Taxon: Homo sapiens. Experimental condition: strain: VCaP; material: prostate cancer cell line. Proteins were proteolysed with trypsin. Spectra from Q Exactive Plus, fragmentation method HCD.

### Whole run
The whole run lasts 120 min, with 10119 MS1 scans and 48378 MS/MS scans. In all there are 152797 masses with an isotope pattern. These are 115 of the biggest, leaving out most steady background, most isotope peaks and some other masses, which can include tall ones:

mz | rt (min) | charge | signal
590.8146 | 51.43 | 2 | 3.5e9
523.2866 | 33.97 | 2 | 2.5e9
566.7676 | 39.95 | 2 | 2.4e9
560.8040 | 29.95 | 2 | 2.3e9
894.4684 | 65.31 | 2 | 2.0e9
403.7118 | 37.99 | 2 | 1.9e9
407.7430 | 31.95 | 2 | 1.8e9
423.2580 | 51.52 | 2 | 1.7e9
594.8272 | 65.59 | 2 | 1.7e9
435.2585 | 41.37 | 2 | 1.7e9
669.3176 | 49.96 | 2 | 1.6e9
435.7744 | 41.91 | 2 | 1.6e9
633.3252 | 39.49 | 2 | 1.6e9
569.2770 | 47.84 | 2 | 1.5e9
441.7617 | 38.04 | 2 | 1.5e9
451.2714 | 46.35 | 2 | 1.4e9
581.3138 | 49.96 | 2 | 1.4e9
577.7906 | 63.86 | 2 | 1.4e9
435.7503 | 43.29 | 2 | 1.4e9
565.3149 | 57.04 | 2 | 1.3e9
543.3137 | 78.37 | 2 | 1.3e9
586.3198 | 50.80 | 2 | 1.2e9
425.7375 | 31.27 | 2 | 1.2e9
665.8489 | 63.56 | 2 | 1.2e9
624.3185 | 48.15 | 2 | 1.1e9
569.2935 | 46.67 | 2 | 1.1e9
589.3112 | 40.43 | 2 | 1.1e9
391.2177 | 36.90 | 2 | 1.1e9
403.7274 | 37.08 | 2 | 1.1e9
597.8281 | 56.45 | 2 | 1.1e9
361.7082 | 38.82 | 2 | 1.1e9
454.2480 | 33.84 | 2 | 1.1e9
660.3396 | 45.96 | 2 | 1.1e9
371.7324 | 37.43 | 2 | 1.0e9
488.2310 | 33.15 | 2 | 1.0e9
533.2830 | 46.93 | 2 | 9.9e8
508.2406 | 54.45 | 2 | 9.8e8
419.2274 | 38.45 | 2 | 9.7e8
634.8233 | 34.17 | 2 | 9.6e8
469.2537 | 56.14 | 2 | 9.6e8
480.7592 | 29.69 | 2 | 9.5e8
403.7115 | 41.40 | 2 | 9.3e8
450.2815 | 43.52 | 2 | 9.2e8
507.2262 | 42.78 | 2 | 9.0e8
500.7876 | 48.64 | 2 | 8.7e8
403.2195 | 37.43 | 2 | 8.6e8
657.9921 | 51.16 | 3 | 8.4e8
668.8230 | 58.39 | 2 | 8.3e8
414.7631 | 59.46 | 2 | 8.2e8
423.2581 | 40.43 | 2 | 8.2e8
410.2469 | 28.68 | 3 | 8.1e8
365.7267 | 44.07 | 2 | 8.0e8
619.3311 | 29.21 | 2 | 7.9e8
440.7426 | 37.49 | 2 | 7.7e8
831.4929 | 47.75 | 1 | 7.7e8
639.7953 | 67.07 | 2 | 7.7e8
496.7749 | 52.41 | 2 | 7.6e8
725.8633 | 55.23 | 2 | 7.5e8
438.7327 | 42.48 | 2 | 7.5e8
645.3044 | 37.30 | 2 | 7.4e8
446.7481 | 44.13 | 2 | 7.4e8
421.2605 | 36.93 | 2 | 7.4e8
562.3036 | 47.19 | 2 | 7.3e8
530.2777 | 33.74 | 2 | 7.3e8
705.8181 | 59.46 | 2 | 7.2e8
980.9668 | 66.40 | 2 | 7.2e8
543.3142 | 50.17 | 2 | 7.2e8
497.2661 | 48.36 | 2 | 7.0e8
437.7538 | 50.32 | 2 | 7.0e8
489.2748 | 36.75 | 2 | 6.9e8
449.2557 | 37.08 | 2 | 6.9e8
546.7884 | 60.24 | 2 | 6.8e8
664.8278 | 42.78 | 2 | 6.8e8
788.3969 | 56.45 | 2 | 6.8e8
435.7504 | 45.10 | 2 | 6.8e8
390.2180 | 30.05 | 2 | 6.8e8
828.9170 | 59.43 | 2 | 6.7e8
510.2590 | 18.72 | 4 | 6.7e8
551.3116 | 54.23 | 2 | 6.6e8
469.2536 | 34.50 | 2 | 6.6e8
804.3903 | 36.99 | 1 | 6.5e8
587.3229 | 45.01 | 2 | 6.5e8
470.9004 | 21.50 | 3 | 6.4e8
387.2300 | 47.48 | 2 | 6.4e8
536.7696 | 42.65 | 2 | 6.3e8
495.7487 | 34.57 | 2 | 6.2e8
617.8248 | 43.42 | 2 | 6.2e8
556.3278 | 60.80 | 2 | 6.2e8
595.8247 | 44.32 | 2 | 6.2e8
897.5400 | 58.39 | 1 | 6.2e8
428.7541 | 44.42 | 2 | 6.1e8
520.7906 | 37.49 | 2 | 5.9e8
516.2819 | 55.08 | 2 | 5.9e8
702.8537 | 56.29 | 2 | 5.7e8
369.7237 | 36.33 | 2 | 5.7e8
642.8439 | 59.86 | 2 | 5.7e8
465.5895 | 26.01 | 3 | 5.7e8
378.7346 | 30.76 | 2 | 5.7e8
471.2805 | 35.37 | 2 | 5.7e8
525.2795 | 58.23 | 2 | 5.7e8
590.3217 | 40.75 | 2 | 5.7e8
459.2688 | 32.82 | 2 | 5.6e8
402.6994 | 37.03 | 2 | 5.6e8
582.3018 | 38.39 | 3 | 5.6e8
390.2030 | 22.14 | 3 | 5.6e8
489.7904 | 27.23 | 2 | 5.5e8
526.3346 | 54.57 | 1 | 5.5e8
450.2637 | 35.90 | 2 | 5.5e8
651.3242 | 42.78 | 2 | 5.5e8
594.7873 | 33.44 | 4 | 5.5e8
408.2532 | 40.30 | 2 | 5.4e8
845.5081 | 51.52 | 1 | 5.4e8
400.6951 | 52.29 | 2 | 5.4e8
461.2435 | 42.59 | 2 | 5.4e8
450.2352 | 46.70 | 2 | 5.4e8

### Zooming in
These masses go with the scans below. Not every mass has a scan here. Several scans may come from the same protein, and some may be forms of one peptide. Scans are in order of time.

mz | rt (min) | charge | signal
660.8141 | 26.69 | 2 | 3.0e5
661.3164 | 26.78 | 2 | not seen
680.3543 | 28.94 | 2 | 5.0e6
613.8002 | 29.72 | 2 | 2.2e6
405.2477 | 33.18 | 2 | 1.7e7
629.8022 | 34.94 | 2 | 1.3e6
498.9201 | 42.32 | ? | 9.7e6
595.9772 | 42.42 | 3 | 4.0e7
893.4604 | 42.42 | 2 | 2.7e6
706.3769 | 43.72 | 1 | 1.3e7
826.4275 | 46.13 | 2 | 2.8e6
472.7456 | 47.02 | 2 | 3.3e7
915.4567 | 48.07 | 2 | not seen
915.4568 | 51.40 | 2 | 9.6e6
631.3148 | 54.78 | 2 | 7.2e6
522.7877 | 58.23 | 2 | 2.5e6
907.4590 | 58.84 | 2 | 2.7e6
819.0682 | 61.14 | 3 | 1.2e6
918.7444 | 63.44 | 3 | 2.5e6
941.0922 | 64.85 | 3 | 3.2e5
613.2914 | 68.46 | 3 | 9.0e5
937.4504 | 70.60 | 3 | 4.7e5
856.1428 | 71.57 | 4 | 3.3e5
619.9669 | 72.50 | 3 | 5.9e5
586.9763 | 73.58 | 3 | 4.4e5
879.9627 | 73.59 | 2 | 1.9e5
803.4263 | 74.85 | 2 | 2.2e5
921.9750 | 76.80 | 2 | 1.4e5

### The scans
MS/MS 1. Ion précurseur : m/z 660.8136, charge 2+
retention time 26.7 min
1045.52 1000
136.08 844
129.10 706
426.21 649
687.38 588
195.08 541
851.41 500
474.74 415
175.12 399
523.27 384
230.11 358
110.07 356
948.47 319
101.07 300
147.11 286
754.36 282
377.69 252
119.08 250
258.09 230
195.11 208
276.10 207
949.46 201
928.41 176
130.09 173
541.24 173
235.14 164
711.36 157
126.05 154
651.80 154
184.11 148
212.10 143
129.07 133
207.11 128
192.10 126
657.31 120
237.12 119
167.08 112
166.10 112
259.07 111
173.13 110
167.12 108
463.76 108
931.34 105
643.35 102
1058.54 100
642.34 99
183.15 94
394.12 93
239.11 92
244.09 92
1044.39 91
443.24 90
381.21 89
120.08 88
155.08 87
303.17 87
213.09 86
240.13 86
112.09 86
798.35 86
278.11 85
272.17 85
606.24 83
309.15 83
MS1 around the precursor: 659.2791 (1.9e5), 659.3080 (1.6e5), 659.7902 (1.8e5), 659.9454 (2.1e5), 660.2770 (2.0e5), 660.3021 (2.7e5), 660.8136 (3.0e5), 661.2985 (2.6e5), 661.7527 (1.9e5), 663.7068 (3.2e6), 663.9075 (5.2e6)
Assignments: 175.12 [y1] | 303.17 [y3] | 657.31 [y6] | 754.36 [y7] | 377.69 [y7++] | 851.41 [y8] | 426.21 [y8++] | 948.47 [y9] | 474.74 [y9++] | 1045.52 [y10] | 523.27 [y10++] | 276.10 [b2] | 212.10 [b2-CH4SO] | 258.09 [b2-H2O] | 259.07 [b2-NH3] | 309.15 [b3-CH4SO] | 101.07 [a1] | 651.80 [precursor-H2O++] | 112.09 [immonium R-NH3]
Proposed peptide: QM[Oxidation]PPPPPC[Carbamidomethyl]PAGR 0.99
Protein: a variant or close relative of SHC-transforming protein 1 (SHC1, P29353)

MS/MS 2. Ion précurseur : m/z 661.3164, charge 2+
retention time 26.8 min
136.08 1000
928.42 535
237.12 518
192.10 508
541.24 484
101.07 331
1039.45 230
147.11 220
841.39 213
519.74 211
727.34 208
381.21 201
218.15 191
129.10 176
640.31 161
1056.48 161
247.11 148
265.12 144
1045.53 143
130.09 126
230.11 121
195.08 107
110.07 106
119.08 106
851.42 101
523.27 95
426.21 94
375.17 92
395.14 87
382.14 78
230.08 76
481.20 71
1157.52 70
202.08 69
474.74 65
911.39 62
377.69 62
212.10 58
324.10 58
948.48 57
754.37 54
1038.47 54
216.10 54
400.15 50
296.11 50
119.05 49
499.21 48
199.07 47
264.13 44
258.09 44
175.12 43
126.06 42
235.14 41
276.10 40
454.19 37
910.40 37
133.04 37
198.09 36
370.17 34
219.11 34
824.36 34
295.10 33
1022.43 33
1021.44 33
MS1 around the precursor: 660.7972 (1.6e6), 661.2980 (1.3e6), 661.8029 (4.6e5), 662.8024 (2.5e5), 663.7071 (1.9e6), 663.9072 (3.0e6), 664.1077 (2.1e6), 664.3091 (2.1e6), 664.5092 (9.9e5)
Assignments: 175.12 [y1] | 754.37 [y7] | 377.69 [y7++] | 851.42 [y8] | 426.21 [y8++] | 948.48 [y9] | 474.74 [y9++] | 1045.53 [y10] | 523.27 [y10++] | 276.10 [b2] | 212.10 [b2-CH4SO] | 258.09 [b2-H2O] | 101.07 [a1] | 133.04 [immonium C(cam)]
Proposed peptide: QM[Oxidation]PPPPPC[Carbamidomethyl]PAGR picked at isotope +1 0.65 / anything else 0.35
Protein: a variant or close relative of SHC-transforming protein 1 (SHC1, P29353), if the peptide is right

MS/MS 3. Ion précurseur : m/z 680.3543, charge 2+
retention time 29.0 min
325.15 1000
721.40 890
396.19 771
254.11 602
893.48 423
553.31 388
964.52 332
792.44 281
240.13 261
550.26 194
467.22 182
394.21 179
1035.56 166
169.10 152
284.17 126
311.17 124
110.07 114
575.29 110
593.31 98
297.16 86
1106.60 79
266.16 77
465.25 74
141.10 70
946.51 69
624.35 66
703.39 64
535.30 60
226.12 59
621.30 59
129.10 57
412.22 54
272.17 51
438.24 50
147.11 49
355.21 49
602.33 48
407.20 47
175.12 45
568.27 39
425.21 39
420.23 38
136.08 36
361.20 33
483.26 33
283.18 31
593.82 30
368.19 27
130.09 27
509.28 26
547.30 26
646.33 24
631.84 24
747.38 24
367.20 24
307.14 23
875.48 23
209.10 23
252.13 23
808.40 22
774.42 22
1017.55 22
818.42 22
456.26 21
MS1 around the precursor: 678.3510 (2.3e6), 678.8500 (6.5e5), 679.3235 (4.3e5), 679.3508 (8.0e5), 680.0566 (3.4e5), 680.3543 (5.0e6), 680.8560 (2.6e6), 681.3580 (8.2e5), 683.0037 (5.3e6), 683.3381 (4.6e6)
Assignments: 147.11 [y1] | 284.17 [y2] | 355.21 [y3] | 456.26 [y4] | 553.31 [y5] | 624.35 [y6] | 721.40 [y7] | 361.20 [y7++] | 792.44 [y8] | 893.48 [y9] | 964.52 [y10] | 1035.56 [y11] | 1106.60 [y12] | 602.33 [y13++] | 254.11 [b3] | 325.15 [b4] | 396.19 [b5] | 467.22 [b6] | 568.27 [b7] | 129.10 [y1-H2O] | 130.09 [y1-NH3] | 266.16 [y2-H2O] | 535.30 [y5-H2O] | 703.39 [y7-H2O] | 774.42 [y8-H2O] | 875.48 [y9-H2O] | 946.51 [y10-H2O] | 1017.55 [y11-H2O] | 509.28 [y11-H2O++] | 307.14 [b4-H2O] | 550.26 [b7-H2O] | 621.30 [b8-H2O] | 226.12 [a3] | 297.16 [a4] | 368.19 [a5] | 141.10 [int(AP-CO)] | 169.10 [int(AP)] | 209.10 [int(AH)] | 240.13 [int(APA)] | 311.17 [int(APAA)] | 367.20 [int(PAPT)] | 407.20 [int(PTAH)] | 412.22 [int(PAAAT)] | 483.26 [int(PAAATA)] | 575.29 [int(PAPTAH)] | 110.07 [immonium H]
Proposed peptide: [Formyl]-GAPAAATAPAPTAHK 0.90
Protein: Histone H1.10 (H1-10, Q92522)

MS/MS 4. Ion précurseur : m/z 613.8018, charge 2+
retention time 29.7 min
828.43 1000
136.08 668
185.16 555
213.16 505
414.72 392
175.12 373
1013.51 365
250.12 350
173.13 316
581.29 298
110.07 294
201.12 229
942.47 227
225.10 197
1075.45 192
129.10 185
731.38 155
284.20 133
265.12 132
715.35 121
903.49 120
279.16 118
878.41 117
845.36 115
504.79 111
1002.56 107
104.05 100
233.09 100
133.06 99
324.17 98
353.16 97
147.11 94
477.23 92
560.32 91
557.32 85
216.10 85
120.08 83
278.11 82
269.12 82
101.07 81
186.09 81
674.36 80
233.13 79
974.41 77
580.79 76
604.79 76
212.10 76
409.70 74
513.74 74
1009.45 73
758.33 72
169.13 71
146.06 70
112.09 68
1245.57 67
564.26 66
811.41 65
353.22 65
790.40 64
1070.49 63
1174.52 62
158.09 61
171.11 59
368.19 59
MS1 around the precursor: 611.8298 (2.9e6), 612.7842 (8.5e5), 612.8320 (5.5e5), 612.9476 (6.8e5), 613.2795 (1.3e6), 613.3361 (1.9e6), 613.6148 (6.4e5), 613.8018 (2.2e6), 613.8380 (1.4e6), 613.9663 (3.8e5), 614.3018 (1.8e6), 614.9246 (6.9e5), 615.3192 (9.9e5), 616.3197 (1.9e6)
Assignments: no assignments
Proposed peptide: not identified

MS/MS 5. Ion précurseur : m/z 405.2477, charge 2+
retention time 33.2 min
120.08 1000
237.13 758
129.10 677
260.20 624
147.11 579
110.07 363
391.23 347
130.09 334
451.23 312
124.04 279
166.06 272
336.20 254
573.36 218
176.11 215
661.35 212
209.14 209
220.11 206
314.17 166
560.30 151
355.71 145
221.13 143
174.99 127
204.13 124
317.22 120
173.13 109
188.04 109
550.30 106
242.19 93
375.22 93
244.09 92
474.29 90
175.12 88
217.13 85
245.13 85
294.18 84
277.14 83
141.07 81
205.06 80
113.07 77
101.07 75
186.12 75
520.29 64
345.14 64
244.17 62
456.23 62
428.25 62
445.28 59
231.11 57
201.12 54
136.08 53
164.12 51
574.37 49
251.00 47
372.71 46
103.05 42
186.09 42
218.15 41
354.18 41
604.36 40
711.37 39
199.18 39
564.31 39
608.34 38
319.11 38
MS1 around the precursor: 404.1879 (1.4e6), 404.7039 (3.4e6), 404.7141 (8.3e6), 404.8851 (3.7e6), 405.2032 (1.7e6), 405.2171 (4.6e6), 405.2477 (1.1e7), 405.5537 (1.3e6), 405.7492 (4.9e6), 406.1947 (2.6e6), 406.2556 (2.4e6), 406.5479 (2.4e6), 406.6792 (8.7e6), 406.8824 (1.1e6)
Assignments: 147.11 [y1] | 260.20 [y2] | 375.22 [y3] | 474.29 [y4] | 573.36 [y5] | 355.71 [y6++] | 237.13 [b2] | 336.20 [b3] | 550.30 [b5] | 129.10 [y1-H2O] | 130.09 [y1-NH3] | 242.19 [y2-H2O] | 209.14 [a2] | 314.17 [int(VVD)] | 451.23 [int(HVVD)] | 110.07 [immonium H]
Proposed peptide: VHVVDLK 0.99
Protein: Ubiquitin carboxyl-terminal hydrolase 47 (USP47, Q96K76)

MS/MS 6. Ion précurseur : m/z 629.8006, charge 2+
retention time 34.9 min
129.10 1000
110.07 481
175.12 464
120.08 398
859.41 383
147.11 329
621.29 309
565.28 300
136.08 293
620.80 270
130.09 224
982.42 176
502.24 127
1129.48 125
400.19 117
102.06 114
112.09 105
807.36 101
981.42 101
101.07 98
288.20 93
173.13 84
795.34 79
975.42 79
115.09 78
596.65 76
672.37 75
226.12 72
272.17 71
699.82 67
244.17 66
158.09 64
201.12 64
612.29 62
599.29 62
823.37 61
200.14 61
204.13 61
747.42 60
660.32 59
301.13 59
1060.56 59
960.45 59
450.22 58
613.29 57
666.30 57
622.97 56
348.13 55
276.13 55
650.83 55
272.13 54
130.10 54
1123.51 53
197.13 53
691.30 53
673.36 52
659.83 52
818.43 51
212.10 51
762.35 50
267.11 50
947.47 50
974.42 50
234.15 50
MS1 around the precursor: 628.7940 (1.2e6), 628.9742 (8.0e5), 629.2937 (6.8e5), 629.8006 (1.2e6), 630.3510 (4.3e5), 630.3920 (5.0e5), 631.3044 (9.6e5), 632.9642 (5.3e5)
Assignments: 175.12 [y1] | 599.29 [y4] | 762.35 [y5] | 859.41 [y6] | 565.28 [y8++] | 400.19 [b3] | 660.32 [b5] | 823.37 [b6] | 158.09 [y1-NH3] | 272.13 [y2-NH3] | 102.06 [a1] | 620.80 [precursor-H2O++] | 621.29 [precursor-NH3++] | 112.09 [immonium R-NH3] | 120.08 [immonium F] | 136.08 [immonium Y]
Proposed peptide: ENRPYYFNR 0.99
Protein: mRNA (2'-O-methyladenosine-N(6)-)-methyltransferase (PCIF1, Q9H4Z3)

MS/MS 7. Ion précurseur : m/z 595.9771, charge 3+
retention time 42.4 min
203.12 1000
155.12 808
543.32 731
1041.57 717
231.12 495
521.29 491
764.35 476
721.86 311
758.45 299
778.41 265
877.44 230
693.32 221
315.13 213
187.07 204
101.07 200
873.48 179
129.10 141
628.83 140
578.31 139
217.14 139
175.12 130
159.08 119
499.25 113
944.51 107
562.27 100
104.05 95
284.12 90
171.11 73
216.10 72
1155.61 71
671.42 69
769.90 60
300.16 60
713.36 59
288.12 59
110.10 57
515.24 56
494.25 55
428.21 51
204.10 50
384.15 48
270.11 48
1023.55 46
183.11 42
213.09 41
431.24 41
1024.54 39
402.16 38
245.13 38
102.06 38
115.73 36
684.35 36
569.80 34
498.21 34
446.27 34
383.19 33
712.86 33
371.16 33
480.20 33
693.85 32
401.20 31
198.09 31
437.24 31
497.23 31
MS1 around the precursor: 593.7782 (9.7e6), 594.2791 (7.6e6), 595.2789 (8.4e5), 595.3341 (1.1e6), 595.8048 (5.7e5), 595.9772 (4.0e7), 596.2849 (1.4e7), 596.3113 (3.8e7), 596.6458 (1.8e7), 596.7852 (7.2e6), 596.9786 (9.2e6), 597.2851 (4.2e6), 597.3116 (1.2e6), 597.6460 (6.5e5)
Assignments: 175.12 [y1] | 446.27 [y4] | 543.32 [y5] | 671.42 [y6] | 758.45 [y7] | 873.48 [y8] | 437.24 [y8++] | 944.51 [y9] | 1041.57 [y10] | 521.29 [y10++] | 1155.61 [y11] | 578.31 [y11++] | 628.83 [y12++] | 721.86 [y14++] | 778.41 [y15++] | 231.12 [b2] | 1023.55 [y10-H2O] | 1024.54 [y10-NH3] | 569.80 [y11-NH3++] | 684.35 [y13-H2O++] | 712.86 [y14-H2O++] | 769.90 [y15-NH3++] | 203.12 [a2] | 159.08 [int(GT)] | 171.11 [int(LG)] | 198.09 [int(TN-H2O)] | 216.10 [int(TN)] | 217.14 [int(ML-CO)] | 245.13 [int(ML)] | 270.11 [int(GET-H2O)] | 284.12 [int(PAD)] | 288.12 [int(GET)] | 300.16 [int(LGE)] | 371.16 [int(PADS)] | 401.20 [int(LGET)] | 402.16 [int(GETN)] | 102.06 [immonium E] | 104.05 [immonium M]
Proposed peptide: VMLGETNPADSKPGTIR 0.99
Protein: Nucleoside diphosphate kinase A (NME1, P15531) (or a close relative)
Apparently also in the isolation window: DAQIAMMQQR [z=2] - 187.07 [b2] | 315.13 [b3] | 428.21 [b4] | 499.25 [b5] | 562.27 [y4] | 693.32 [y5] | 764.35 [y6] | 877.44 [y7]

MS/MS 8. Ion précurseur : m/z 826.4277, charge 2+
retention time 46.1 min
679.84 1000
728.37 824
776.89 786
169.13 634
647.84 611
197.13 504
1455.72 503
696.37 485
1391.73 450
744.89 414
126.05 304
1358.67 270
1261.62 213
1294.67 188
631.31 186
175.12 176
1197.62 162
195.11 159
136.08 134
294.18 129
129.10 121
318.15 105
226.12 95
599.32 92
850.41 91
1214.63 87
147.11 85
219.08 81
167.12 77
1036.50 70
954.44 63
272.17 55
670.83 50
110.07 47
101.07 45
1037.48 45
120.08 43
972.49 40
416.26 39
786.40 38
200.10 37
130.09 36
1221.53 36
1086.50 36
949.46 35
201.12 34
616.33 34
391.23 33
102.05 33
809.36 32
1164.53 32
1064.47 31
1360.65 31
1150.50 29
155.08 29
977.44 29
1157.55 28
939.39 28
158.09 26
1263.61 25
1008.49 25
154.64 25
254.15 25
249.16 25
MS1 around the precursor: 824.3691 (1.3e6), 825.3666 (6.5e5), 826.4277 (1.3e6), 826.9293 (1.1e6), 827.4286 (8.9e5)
Assignments: 175.12 [y1] | 416.26 [y3] | 850.41 [y7] | 1261.62 [y11] | 631.31 [y11++] | 1358.67 [y12] | 679.84 [y12++] | 1455.72 [y13] | 728.37 [y13++] | 776.89 [y14++] | 197.13 [b2] | 294.18 [b3] | 391.23 [b4] | 1036.50 [b10] | 158.09 [y1-NH3] | 1197.62 [y11-CH4SO] | 1294.67 [y12-CH4SO] | 647.84 [y12-CH4SO++] | 670.83 [y12-H2O++] | 1391.73 [y13-CH4SO] | 696.37 [y13-CH4SO++] | 744.89 [y14-CH4SO++] | 599.32 [b6-NH3] | 169.13 [a2] | 167.12 [int(PP-CO)] | 195.11 [int(PP)] | 219.08 [int(M[Oxidation]A)] | 226.12 [int(PQ)] | 101.07 [immonium Q] | 102.05 [immonium E]
Proposed peptide: VPPPPQSVSM[Oxidation]AEQLR 0.99
Protein: SHC-transforming protein 1 (SHC1, P29353)

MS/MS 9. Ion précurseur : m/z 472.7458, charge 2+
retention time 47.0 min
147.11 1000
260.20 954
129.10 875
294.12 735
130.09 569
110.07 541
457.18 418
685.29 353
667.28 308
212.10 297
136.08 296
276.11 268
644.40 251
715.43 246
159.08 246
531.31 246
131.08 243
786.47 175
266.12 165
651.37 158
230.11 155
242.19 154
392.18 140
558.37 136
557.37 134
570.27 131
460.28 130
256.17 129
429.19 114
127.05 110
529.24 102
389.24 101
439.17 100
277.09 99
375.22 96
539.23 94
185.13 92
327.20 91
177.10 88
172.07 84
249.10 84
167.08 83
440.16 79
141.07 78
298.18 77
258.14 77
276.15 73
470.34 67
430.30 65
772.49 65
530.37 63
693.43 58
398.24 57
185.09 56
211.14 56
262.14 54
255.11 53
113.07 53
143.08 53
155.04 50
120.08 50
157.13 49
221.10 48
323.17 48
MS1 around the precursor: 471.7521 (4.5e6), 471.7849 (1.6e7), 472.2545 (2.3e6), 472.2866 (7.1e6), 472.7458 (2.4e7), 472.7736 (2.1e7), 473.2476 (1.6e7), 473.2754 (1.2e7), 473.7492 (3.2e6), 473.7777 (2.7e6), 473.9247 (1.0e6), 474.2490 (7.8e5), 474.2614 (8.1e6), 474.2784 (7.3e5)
Assignments: 147.11 [y1] | 260.20 [y2] | 375.22 [y3] | 651.37 [y5] | 294.12 [b2] | 457.18 [b3] | 570.27 [b4] | 685.29 [b5] | 129.10 [y1-H2O] | 130.09 [y1-NH3] | 242.19 [y2-H2O] | 276.11 [b2-H2O] | 277.09 [b2-NH3] | 439.17 [b3-H2O] | 440.16 [b3-NH3] | 667.28 [b5-H2O] | 266.12 [a2] | 429.19 [a3] | 392.18 [int(YID)] | 529.24 [int(HYID)] | 110.07 [immonium H] | 136.08 [immonium Y]
Proposed peptide: [Formyl]-QHYIDLK 0.90
Protein: a variant or close relative of Nucleoside diphosphate kinase A (NME1, P15531)

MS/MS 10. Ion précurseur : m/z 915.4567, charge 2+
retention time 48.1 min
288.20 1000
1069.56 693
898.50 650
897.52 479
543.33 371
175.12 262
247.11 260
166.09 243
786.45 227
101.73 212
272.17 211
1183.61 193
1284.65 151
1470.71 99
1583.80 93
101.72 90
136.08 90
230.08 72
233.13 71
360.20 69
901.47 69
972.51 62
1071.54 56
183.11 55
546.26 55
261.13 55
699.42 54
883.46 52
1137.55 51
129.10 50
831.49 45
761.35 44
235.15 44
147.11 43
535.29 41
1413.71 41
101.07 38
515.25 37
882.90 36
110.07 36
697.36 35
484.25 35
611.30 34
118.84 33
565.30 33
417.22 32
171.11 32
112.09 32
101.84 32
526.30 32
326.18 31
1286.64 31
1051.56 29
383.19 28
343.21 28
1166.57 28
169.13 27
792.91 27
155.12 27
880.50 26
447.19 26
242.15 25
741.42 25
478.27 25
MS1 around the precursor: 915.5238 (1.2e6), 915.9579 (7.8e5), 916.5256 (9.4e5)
Assignments: 175.12 [y1] | 288.20 [y2] | 543.33 [y5] | 699.42 [y6] | 786.45 [y7] | 901.47 [y8] | 972.51 [y9] | 1069.56 [y10] | 535.29 [y10++] | 1183.61 [y11] | 1284.65 [y12] | 1413.71 [y13] | 1470.71 [y14] | 1583.80 [y15] | 247.11 [b2] | 360.20 [b3] | 417.22 [b4] | 546.26 [b5] | 761.35 [b7] | 526.30 [y5-NH3] | 883.46 [y8-H2O] | 1051.56 [y10-H2O] | 1166.57 [y11-NH3] | 183.11 [b2-CH4SO] | 171.11 [int(LG)] | 233.13 [int(M[Oxidation]L-CO)] | 261.13 [int(M[Oxidation]L)] | 447.19 [int(M[Oxidation]LGE)] | 112.09 [immonium R-NH3]
Proposed peptide: VM[Oxidation]LGETNPADSK[Formyl]PGTIR 0.90
Protein: Nucleoside diphosphate kinase A (NME1, P15531) (or a close relative)

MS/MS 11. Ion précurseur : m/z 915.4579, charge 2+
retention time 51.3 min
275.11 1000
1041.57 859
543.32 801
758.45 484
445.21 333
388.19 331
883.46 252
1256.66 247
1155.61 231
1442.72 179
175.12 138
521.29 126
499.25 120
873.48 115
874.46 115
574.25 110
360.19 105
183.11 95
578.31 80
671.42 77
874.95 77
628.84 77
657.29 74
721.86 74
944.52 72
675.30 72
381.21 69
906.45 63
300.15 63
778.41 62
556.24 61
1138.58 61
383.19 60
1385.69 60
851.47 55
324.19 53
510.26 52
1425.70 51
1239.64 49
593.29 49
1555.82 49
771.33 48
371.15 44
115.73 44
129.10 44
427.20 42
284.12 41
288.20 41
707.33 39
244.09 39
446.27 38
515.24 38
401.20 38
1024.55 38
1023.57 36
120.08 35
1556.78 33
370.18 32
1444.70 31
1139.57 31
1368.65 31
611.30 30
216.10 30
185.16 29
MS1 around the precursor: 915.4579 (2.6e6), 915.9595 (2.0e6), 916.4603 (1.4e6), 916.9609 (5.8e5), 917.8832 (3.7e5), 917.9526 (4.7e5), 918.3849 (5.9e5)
The same precursor as scan 10, but 3 min later. A modification may sit on another residue here, which would move the fragments between the two sites. Shared peaks include that scan's y1, y2 and y5.
Assignments: 175.12 [y1] | 288.20 [y2] | 446.27 [y4] | 543.32 [y5] | 671.42 [y6] | 758.45 [y7] | 873.48 [y8] | 944.52 [y9] | 1041.57 [y10] | 521.29 [y10++] | 1155.61 [y11] | 578.31 [y11++] | 1256.66 [y12] | 628.84 [y12++] | 1385.69 [y13] | 1442.72 [y14] | 721.86 [y14++] | 1555.82 [y15] | 778.41 [y15++] | 275.11 [b2] | 388.19 [b3] | 445.21 [b4] | 574.25 [b5] | 675.30 [b6] | 1024.55 [y10-NH3] | 1138.58 [y11-NH3] | 1425.70 [y14-NH3] | 324.19 [b3-CH4SO] | 370.18 [b3-H2O] | 381.21 [b4-CH4SO] | 427.20 [b4-H2O] | 510.26 [b5-CH4SO] | 556.24 [b5-H2O] | 611.30 [b6-CH4SO] | 657.29 [b6-H2O] | 771.33 [b7-H2O] | 360.19 [a3] | 883.46 [precursor-CH4SO++] | 906.45 [precursor-H2O++] | 216.10 [int(TN)] | 284.12 [int(PAD)] | 300.15 [int(LGE)] | 371.15 [int(PADS)] | 401.20 [int(LGET)] | 499.25 [int(PADSK)]
Proposed peptide: [Formyl]-VM[Oxidation]LGETNPADSKPGTIR 0.85 / anything else 0.15
Protein: Nucleoside diphosphate kinase A (NME1, P15531) (or a close relative)

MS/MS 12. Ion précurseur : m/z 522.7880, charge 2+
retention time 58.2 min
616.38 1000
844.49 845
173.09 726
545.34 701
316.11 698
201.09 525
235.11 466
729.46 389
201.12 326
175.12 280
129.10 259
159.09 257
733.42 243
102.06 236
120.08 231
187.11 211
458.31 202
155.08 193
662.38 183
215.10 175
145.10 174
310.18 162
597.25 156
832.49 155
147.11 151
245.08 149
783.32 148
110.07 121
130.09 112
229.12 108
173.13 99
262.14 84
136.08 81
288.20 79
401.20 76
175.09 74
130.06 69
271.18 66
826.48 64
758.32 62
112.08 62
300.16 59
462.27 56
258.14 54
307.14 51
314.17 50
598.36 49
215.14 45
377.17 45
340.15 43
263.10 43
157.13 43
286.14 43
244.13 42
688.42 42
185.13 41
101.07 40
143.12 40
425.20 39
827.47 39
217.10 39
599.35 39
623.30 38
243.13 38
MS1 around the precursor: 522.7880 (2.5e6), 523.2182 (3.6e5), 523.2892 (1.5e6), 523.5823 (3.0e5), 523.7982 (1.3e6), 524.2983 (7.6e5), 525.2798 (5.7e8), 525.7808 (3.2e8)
Assignments: 175.12 [y1] | 288.20 [y2] | 458.31 [y4] | 545.34 [y5] | 616.38 [y6] | 729.46 [y7] | 844.49 [y8] | 201.09 [b2] | 316.11 [b3] | 271.18 [y2-NH3] | 598.36 [y6-H2O] | 599.35 [y6-NH3] | 826.48 [y8-H2O] | 827.47 [y8-NH3] | 173.09 [a2] | 157.13 [int(LA-CO)] | 185.13 [int(LA)] | 201.12 [int(DL-CO)] | 229.12 [int(DL)] | 245.08 [int(ED)] | 258.14 [int(SGI)] | 300.16 [int(DLA)] | 102.06 [immonium E]
Proposed peptide: AEDLASGILR 0.99
Protein: ATPase family AAA domain-containing protein 2B (ATAD2B, Q9ULI0)

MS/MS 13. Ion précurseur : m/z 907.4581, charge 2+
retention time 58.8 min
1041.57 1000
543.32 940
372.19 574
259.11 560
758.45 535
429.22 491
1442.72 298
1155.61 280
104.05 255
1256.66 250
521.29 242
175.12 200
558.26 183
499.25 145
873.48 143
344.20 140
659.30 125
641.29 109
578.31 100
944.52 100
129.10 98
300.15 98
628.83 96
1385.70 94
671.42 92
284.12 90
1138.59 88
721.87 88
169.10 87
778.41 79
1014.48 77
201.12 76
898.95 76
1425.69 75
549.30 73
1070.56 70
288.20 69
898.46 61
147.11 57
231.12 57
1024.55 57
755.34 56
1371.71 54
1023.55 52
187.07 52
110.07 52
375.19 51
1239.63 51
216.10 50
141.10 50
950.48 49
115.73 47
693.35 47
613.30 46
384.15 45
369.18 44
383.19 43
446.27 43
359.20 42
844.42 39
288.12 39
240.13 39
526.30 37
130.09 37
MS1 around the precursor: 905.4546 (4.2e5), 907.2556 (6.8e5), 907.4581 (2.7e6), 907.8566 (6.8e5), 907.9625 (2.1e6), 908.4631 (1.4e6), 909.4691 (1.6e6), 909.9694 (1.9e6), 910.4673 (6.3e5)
Against scan 10, the neutral mass is about 16.00 Da lighter. The peaks in common include scan 10's y1, y2 and y5.
Assignments: 175.12 [y1] | 288.20 [y2] | 446.27 [y4] | 543.32 [y5] | 671.42 [y6] | 758.45 [y7] | 873.48 [y8] | 944.52 [y9] | 1041.57 [y10] | 521.29 [y10++] | 1155.61 [y11] | 578.31 [y11++] | 1256.66 [y12] | 628.83 [y12++] | 1385.70 [y13] | 693.35 [y13++] | 1442.72 [y14] | 721.87 [y14++] | 778.41 [y15++] | 259.11 [b2] | 372.19 [b3] | 429.22 [b4] | 558.26 [b5] | 659.30 [b6] | 526.30 [y5-NH3] | 1023.55 [y10-H2O] | 1138.59 [y11-NH3] | 1239.63 [y12-NH3] | 641.29 [b6-H2O] | 755.34 [b7-H2O] | 231.12 [a2] | 344.20 [a3] | 898.46 [precursor-H2O++] | 141.10 [int(PA-CO)] | 169.10 [int(PA)] | 187.07 [int(GE)] | 216.10 [int(TN)] | 284.12 [int(PAD)] | 288.12 [int(GET)] | 300.15 [int(LGE)] | 499.25 [int(PADSK)] | 104.05 [immonium M] | 898.95 [precursor-H2O++ isotope] | 1024.55 [y10-H2O isotope]
Proposed peptide: [Formyl]-VMLGETNPADSKPGTIR 0.90
Protein: Nucleoside diphosphate kinase A (NME1, P15531) (or a close relative)

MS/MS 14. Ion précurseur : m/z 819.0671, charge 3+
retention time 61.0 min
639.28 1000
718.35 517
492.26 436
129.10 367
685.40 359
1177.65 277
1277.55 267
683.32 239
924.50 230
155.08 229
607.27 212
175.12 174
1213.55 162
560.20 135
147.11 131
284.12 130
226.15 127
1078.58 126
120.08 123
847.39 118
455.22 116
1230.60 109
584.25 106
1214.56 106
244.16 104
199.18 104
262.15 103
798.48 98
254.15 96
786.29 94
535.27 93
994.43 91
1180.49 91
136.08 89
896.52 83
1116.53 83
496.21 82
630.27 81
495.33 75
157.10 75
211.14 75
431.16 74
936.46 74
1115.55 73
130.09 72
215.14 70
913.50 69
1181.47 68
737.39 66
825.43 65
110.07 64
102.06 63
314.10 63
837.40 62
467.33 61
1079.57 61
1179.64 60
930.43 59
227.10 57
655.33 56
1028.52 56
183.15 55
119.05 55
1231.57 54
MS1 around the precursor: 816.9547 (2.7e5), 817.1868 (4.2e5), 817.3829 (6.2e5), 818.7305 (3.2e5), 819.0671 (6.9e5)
Assignments: no assignments
Proposed peptide: no confident match

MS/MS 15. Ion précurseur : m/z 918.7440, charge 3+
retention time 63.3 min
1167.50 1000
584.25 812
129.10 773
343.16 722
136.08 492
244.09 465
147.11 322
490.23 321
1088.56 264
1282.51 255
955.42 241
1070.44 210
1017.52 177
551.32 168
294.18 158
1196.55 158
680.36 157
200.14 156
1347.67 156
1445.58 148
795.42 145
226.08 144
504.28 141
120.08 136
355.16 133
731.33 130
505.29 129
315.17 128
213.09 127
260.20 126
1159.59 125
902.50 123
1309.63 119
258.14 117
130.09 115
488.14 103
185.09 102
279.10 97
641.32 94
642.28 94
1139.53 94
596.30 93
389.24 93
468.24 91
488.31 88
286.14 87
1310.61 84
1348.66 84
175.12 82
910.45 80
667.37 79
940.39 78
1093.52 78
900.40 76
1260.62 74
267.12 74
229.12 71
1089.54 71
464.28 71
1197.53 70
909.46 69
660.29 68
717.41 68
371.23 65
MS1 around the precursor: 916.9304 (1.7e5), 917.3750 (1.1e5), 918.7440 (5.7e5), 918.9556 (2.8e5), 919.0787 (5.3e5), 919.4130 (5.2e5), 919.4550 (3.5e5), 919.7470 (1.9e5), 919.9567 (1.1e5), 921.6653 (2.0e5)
Assignments: 147.11 [y1] | 294.18 [y2] | 464.28 [y4] | 551.32 [y5] | 680.36 [y6] | 955.42 [y8] | 1070.44 [y9] | 1167.50 [y10] | 584.25 [y10++] | 1282.51 [y11] | 1445.58 [y12] | 200.14 [b2] | 667.37 [b7] | 910.45 [b9] | 1139.53 [b11] | 1196.55 [b12] | 1309.63 [b13] | 900.40 [b17++] | 129.10 [y1-H2O] | 130.09 [y1-NH3] | 185.09 [int(DP-CO)] | 213.09 [int(DP)] | 244.09 [int(QN[Deamidated])] | 258.14 [int(SGL)] | 279.10 [int(YD)] | 286.14 [int(DGL)] | 355.16 [int(PEGA)] | 468.24 [int(PEGAL)] | 488.14 [int(DPDC[Carbamidomethyl])] | 596.30 [int(PEGALQ)] | 120.08 [immonium F] | 136.08 [immonium Y]
Proposed peptide: AKPEGALQN[Deamidated]NDGLYDPDC[Carbamidomethyl]DESGLFK 0.65 / AKPEGALQNN[Deamidated]DGLYDPDC[Carbamidomethyl]DESGLFK 0.30 / AKPEGALQ[Deamidated]NNDGLYDPDC[Carbamidomethyl]DESGLFK 0.05
Protein: Epithelial cell adhesion molecule (EPCAM, P16422)

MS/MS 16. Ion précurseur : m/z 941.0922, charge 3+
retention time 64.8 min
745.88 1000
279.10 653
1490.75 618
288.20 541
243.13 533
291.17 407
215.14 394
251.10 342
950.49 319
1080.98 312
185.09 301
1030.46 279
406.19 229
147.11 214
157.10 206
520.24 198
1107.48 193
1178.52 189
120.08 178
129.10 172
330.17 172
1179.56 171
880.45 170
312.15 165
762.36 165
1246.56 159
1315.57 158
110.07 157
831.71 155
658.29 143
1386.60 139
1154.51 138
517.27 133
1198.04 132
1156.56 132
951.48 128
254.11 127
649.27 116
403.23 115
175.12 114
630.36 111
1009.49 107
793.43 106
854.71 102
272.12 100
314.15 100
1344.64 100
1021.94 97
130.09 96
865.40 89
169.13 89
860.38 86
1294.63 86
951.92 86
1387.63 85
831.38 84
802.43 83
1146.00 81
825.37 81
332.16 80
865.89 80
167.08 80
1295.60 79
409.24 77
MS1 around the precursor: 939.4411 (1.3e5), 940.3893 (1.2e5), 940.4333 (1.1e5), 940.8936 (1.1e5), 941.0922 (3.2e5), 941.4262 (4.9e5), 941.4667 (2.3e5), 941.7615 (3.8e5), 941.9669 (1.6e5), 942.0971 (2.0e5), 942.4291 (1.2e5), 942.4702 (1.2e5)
Assignments: 147.11 [y1] | 291.17 [y3] | 406.19 [y4] | 520.24 [y5] | 649.27 [y6] | 1107.48 [y10] | 1178.52 [y11] | 1315.57 [y12] | 658.29 [y12++] | 1386.60 [y13] | 865.40 [y16++] | 1080.98 [y21++] | 1154.51 [y22++] | 1198.04 [y23++] | 1246.56 [y24++] | 243.13 [b2] | 330.17 [b3] | 762.36 [b7] | 1030.46 [b20++] | 129.10 [y1-H2O] | 130.09 [y1-NH3] | 1021.94 [y20-NH3++] | 1146.00 [y22-NH3++] | 312.15 [b3-H2O] | 215.14 [a2] | 157.10 [int(SP-CO)] | 167.08 [int(SP-H2O)] | 185.09 [int(SP)] | 254.11 [int(SPS-H2O)] | 272.12 [int(SPS)] | 314.15 [int(PSF-H2O)] | 332.16 [int(PSF)] | 110.07 [immonium H] | 120.08 [immonium F]
Proposed peptide: LESPSFTGTGDTEIAHATEDLENN[Deamidated]GSK 0.99
Protein: RNA cytosine C(5)-methyltransferase NSUN2 (NSUN2, Q08J23)

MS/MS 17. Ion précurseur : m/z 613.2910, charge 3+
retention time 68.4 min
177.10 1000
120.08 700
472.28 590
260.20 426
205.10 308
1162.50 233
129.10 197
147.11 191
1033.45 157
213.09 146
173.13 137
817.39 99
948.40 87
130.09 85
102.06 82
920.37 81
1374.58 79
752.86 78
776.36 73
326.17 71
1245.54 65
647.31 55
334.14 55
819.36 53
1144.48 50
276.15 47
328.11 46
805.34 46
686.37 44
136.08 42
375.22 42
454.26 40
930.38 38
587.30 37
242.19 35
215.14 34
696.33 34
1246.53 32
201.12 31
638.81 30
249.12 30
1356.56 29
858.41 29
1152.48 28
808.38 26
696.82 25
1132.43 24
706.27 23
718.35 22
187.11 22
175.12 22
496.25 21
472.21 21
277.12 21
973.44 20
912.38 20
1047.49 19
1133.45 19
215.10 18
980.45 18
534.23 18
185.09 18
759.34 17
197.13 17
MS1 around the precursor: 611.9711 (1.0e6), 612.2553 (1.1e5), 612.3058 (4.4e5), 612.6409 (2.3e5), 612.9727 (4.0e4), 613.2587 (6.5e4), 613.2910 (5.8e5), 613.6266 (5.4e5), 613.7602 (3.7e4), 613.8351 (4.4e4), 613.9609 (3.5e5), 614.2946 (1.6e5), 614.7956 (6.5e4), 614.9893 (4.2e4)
Assignments: 147.11 [y1] | 260.20 [y2] | 375.22 [y3] | 472.28 [y4] | 587.30 [y5] | 686.37 [y6] | 858.41 [y8] | 973.44 [y9] | 638.81 [y11++] | 696.33 [y12++] | 752.86 [y13++] | 817.39 [y14++] | 205.10 [b2] | 334.14 [b3] | 718.35 [b6] | 980.45 [b8] | 129.10 [y1-H2O] | 130.09 [y1-NH3] | 242.19 [y2-H2O] | 454.26 [y4-H2O] | 808.38 [y14-H2O++] | 177.10 [a2] | 185.09 [int(DP-CO)] | 187.11 [int(DV-CO)] | 213.09 [int(DP)] | 215.10 [int(DV)] | 249.12 [int(FE-CO)] | 277.12 [int(FE)] | 326.17 [int(PDL)] | 328.11 [int(DPD)] | 534.23 [int(DRFD)] | 102.06 [immonium E] | 120.08 [immonium F]
Proposed peptide: GFELDRFDGDVDPDLK 0.99
Protein: E3 ubiquitin-protein ligase PDZRN3 (PDZRN3, Q9UPQ7)

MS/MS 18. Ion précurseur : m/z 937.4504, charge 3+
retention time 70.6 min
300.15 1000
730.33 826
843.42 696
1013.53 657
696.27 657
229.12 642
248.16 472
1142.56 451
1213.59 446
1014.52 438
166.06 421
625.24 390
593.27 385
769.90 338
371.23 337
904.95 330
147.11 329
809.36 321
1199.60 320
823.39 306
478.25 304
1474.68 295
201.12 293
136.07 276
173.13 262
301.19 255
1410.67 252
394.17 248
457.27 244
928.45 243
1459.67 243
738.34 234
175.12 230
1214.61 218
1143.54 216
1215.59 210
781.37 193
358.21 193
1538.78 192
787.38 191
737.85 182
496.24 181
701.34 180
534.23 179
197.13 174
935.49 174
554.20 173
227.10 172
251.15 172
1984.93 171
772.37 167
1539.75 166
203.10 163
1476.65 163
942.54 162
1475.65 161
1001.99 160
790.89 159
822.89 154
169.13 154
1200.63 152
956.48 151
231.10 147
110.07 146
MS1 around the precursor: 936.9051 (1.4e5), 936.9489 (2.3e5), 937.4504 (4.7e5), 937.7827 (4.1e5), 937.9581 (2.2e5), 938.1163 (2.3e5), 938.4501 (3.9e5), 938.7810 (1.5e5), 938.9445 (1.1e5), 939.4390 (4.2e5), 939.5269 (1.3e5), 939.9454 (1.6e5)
Assignments: 147.11 [y1] | 301.19 [y3] | 358.21 [y4] | 457.27 [y5] | 701.34 [y7] | 942.54 [y9] | 1199.60 [y12] | 1538.78 [y15] | 769.90 [y15++] | 166.06 [b1] | 394.17 [b3] | 554.20 [b4] | 625.24 [b5] | 696.27 [b6] | 809.36 [b7] | 1984.93 [y19-NH3] | 251.15 [a2] | 781.37 [a7] | 300.15 [int(EIG)] | 371.23 [int(LKE)] | 110.07 [immonium H] | 136.07 [immonium Y]
Proposed peptide: [Formyl]-HIDC[Carbamidomethyl]AAIYGNEPEIGEALKEDVGPGK 0.90
Protein: Aldo-keto reductase family 1 member A1 (AKR1A1, P14550)

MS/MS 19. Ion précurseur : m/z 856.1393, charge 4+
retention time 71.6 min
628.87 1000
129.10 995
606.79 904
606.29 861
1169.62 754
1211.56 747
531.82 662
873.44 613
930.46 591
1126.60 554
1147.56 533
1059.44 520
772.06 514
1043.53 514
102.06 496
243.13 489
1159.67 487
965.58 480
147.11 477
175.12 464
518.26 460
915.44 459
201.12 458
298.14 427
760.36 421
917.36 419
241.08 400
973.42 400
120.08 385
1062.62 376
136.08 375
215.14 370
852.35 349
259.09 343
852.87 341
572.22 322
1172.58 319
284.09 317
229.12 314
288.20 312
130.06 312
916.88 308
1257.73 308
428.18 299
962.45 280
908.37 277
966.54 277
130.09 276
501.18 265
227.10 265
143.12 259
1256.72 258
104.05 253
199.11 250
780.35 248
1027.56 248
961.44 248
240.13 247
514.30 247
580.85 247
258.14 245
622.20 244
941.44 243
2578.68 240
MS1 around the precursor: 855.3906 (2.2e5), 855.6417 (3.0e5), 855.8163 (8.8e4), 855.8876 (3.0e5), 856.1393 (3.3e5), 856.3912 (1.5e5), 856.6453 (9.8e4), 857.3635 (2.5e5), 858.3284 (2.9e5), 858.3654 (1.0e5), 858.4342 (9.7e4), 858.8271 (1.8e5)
Assignments: 147.11 [y1] | 915.44 [y7] | 1211.56 [y10] | 606.29 [y10++] | 852.35 [y14++] | 916.88 [y15++] | 1059.44 [y18++] | 760.36 [b7] | 873.44 [b8] | 930.46 [b9] | 1043.53 [b10] | 1172.58 [b11] | 973.42 [b18++] | 129.10 [y1-H2O] | 130.09 [y1-NH3] | 258.14 [y2-NH3] | 518.26 [y4-NH3] | 908.37 [y15-NH3++] | 102.06 [immonium E] | 104.05 [immonium M] | 120.08 [immonium F] | 606.79 [y10++ isotope]
Proposed peptide: KVTGNEMLGLEEGDLEDDFDPAQHDQLM[Oxidation]QK picked at isotope +3 0.90
Protein: Protein KRI1 homolog (KRI1, Q8N9T8)

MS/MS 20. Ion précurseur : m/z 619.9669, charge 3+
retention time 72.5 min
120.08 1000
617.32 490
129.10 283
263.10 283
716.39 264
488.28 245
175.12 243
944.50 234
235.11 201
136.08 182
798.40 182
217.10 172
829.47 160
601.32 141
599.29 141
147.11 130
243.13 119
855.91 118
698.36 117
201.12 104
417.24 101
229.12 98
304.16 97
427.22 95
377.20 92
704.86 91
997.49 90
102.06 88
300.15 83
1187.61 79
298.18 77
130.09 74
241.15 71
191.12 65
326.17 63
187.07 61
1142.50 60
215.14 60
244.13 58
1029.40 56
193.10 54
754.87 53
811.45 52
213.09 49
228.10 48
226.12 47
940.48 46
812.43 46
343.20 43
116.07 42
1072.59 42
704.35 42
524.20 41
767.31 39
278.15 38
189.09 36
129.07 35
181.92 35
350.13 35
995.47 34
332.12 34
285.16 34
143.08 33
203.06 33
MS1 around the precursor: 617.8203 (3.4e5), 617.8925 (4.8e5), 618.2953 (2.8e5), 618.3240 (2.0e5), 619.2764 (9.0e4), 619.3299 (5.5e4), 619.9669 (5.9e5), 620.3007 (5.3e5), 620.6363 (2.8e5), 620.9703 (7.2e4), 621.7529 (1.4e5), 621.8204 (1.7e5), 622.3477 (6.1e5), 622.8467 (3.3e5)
Assignments: 175.12 [y1] | 304.16 [y2] | 417.24 [y3] | 488.28 [y4] | 617.32 [y5] | 716.39 [y6] | 829.47 [y7] | 944.50 [y8] | 1072.59 [y9] | 1187.61 [y10] | 704.35 [y12++] | 754.87 [y13++] | 798.40 [y14++] | 855.91 [y15++] | 263.10 [b2] | 350.13 [b3] | 1029.40 [b9] | 1142.50 [b10] | 332.12 [b3-H2O] | 235.11 [a2] | 189.09 [int(ST)] | 201.12 [int(DL-CO)] | 203.06 [int(DS)] | 215.14 [int(LE-CO)] | 229.12 [int(DL)] | 243.13 [int(LE)] | 244.13 [int(DK)] | 300.15 [int(VEA)] | 102.06 [immonium E] | 120.08 [immonium F] | 136.08 [immonium Y]
Proposed peptide: FDSTGYDKDLVEALER 0.99
Protein: Katanin p60 ATPase-containing subunit A1 (KATNA1, O75449)

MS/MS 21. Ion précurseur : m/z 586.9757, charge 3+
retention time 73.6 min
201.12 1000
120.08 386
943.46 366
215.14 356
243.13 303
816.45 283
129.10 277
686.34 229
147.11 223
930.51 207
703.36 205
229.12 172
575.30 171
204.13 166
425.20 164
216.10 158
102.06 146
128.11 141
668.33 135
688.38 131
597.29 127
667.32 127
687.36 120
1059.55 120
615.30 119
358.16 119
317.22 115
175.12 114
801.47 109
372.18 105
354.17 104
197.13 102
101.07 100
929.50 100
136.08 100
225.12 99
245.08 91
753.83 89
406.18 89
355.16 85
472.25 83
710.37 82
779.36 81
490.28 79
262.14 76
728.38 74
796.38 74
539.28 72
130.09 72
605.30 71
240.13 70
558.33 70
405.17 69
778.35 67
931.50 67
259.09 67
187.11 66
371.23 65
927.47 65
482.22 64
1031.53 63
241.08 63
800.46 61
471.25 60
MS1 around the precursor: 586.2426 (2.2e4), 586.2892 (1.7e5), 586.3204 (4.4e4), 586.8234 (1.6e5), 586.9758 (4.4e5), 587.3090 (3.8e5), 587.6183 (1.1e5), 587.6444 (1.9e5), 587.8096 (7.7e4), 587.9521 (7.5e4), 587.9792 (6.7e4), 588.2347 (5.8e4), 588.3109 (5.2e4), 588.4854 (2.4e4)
Assignments: 147.11 [y1] | 204.13 [y2] | 317.22 [y3] | 575.30 [y5] | 703.36 [y6] | 816.45 [y7] | 1031.53 [y9] | 615.30 [b5] | 728.38 [b6] | 943.46 [b8] | 472.25 [b8++] | 129.10 [y1-H2O] | 130.09 [y1-NH3] | 187.11 [y2-NH3] | 686.34 [y6-NH3] | 927.47 [y8-NH3] | 240.13 [b2-H2O] | 355.16 [b3-H2O] | 597.29 [b5-H2O] | 710.37 [b6-H2O] | 102.06 [a1] | 354.17 [int(EEL-H2O)] | 358.16 [int(DEL)] | 372.18 [int(EEL)] | 471.25 [int(DELI)] | 101.07 [immonium Q]
Proposed peptide: EKDELISQLQEELGK 0.99
Protein: Serine-rich coiled-coil domain-containing protein 1 (CCSER1, Q9C0I3)

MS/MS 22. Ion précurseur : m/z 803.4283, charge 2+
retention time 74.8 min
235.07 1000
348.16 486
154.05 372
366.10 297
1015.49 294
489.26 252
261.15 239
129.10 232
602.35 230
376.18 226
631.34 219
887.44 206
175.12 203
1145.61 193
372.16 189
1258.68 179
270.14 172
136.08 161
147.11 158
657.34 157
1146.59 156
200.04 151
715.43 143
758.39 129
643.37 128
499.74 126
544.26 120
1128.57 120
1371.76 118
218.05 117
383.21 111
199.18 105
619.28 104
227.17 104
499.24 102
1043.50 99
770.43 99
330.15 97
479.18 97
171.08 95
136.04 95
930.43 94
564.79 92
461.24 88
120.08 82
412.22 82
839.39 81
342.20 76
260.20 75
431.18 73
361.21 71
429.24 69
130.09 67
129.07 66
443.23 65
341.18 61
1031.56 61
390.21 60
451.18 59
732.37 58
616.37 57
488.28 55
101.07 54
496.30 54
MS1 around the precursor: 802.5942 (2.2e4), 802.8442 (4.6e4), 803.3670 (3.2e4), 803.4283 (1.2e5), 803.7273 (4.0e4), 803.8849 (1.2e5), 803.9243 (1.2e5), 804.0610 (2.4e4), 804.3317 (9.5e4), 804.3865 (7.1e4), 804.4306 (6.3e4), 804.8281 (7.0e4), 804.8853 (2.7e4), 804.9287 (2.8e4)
Assignments: 147.11 [y1] | 261.15 [y2] | 376.18 [y3] | 489.26 [y4] | 602.35 [y5] | 715.43 [y6] | 1145.61 [y10] | 1258.68 [y11] | 1371.76 [y12] | 235.07 [b2] | 348.16 [b3] | 461.24 [b4] | 129.10 [y1-H2O] | 130.09 [y1-NH3] | 1128.57 [y10-NH3] | 564.79 [y10-NH3++] | 171.08 [b2-CH4SO] | 330.15 [b3-H2O] | 443.23 [b4-H2O] | 342.20 [int(ILD)] | 429.24 [int(ILDS)] | 431.18 [int(DSEV)]
Proposed peptide: SM[Oxidation]ILDSEVLLIDNK 0.99
Protein: DNA ligase 3 (LIG3, P49916)

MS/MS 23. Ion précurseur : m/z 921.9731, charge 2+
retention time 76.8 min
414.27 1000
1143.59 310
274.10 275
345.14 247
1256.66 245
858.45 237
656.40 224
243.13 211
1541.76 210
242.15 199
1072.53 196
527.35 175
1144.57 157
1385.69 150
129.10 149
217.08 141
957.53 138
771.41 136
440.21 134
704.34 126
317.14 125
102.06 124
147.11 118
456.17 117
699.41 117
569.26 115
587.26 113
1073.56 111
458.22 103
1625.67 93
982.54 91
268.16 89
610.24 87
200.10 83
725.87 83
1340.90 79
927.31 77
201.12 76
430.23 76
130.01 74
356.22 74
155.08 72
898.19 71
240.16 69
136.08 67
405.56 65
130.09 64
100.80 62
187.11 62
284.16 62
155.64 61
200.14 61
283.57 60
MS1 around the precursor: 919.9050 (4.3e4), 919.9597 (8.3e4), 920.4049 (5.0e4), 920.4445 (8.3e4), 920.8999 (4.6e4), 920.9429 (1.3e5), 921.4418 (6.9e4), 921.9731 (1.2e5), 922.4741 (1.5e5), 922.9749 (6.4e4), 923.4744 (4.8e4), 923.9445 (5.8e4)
Assignments: 147.11 [y1] | 414.27 [y4] | 527.35 [y5] | 656.40 [y6] | 771.41 [y7] | 858.45 [y8] | 957.53 [y9] | 1143.59 [y11] | 1256.66 [y12] | 1385.69 [y13] | 217.08 [b2] | 274.10 [b3] | 345.14 [b4] | 458.22 [b5] | 587.26 [b6] | 129.10 [y1-H2O] | 130.09 [y1-NH3] | 440.21 [b5-H2O] | 569.26 [b6-H2O] | 317.14 [a4] | 430.23 [a5] | 155.08 [int(PG)] | 187.11 [int(VS)] | 242.15 [int(GAL)] | 243.13 [int(LE)] | 268.16 [int(LPG)] | 356.22 [int(LEL)] | 102.06 [immonium E]
Proposed peptide: SEGALELADVSN[Deamidated]ELPGLK 0.98
Protein: RNA cytosine C(5)-methyltransferase NSUN2 (NSUN2, Q08J23)

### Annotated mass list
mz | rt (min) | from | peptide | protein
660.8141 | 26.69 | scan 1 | QM[Oxidation]PPPPPC[Carbamidomethyl]PAGR | a variant or close relative of SHC1
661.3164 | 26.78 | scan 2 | QM[Oxidation]PPPPPC[Carbamidomethyl]PAGR picked at isotope +1 (uncertain) | a variant or close relative of SHC1, if the peptide is right
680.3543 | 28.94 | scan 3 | [Formyl]-GAPAAATAPAPTAHK | H1-10
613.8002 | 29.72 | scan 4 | unlabelled | -
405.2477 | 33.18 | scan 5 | VHVVDLK | USP47
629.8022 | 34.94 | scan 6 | ENRPYYFNR | PCIF1
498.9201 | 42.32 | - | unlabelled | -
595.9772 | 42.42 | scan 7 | VMLGETNPADSKPGTIR | NME1 (or a close relative)
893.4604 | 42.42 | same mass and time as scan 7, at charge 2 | VMLGETNPADSKPGTIR | NME1 (or a close relative)
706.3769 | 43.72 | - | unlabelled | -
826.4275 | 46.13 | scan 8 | VPPPPQSVSM[Oxidation]AEQLR | SHC1
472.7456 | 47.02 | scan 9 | [Formyl]-QHYIDLK | a variant or close relative of NME1
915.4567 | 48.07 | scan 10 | VM[Oxidation]LGETNPADSK[Formyl]PGTIR | NME1 (or a close relative)
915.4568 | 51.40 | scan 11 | [Formyl]-VM[Oxidation]LGETNPADSKPGTIR | NME1 (or a close relative)
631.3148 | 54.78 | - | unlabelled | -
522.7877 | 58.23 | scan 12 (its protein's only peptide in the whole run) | AEDLASGILR | ATAD2B (rests on one peptide)
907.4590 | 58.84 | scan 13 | [Formyl]-VMLGETNPADSKPGTIR | NME1 (or a close relative)
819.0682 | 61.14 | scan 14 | unlabelled | -
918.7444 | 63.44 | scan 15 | AKPEGALQN[Deamidated]NDGLYDPDC[Carbamidomethyl]DESGLFK (site uncertain) | EPCAM
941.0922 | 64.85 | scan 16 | LESPSFTGTGDTEIAHATEDLENN[Deamidated]GSK | NSUN2
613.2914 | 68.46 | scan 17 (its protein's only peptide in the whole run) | GFELDRFDGDVDPDLK | PDZRN3 (rests on one peptide)
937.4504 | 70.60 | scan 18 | [Formyl]-HIDC[Carbamidomethyl]AAIYGNEPEIGEALKEDVGPGK | AKR1A1
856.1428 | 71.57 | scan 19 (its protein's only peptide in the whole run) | KVTGNEMLGLEEGDLEDDFDPAQHDQLM[Oxidation]QK picked at isotope +3 | KRI1 (rests on one peptide)
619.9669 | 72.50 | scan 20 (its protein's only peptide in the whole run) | FDSTGYDKDLVEALER | KATNA1 (rests on one peptide)
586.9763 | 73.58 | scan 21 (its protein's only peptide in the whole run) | EKDELISQLQEELGK | CCSER1 (rests on one peptide)
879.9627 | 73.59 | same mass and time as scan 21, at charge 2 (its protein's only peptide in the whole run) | EKDELISQLQEELGK | CCSER1 (rests on one peptide)
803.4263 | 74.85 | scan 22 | SM[Oxidation]ILDSEVLLIDNK | LIG3
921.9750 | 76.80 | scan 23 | SEGALELADVSN[Deamidated]ELPGLK | NSUN2

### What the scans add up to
- Scans 1 and 8: 2 peptides of SHC-transforming protein 1 (SHC1, P29353) or of its close relatives. Scan 2 may belong here too.
- Scans 7, 9, 10, 11 and 13: 2 peptides of Nucleoside diphosphate kinase A (NME1, P15531) or of its close relatives.
- Scans 16 and 23: 2 peptides of RNA cytosine C(5)-methyltransferase NSUN2 (NSUN2, Q08J23). These scans cover residues 339-356 and 471-497 of its 767 residues.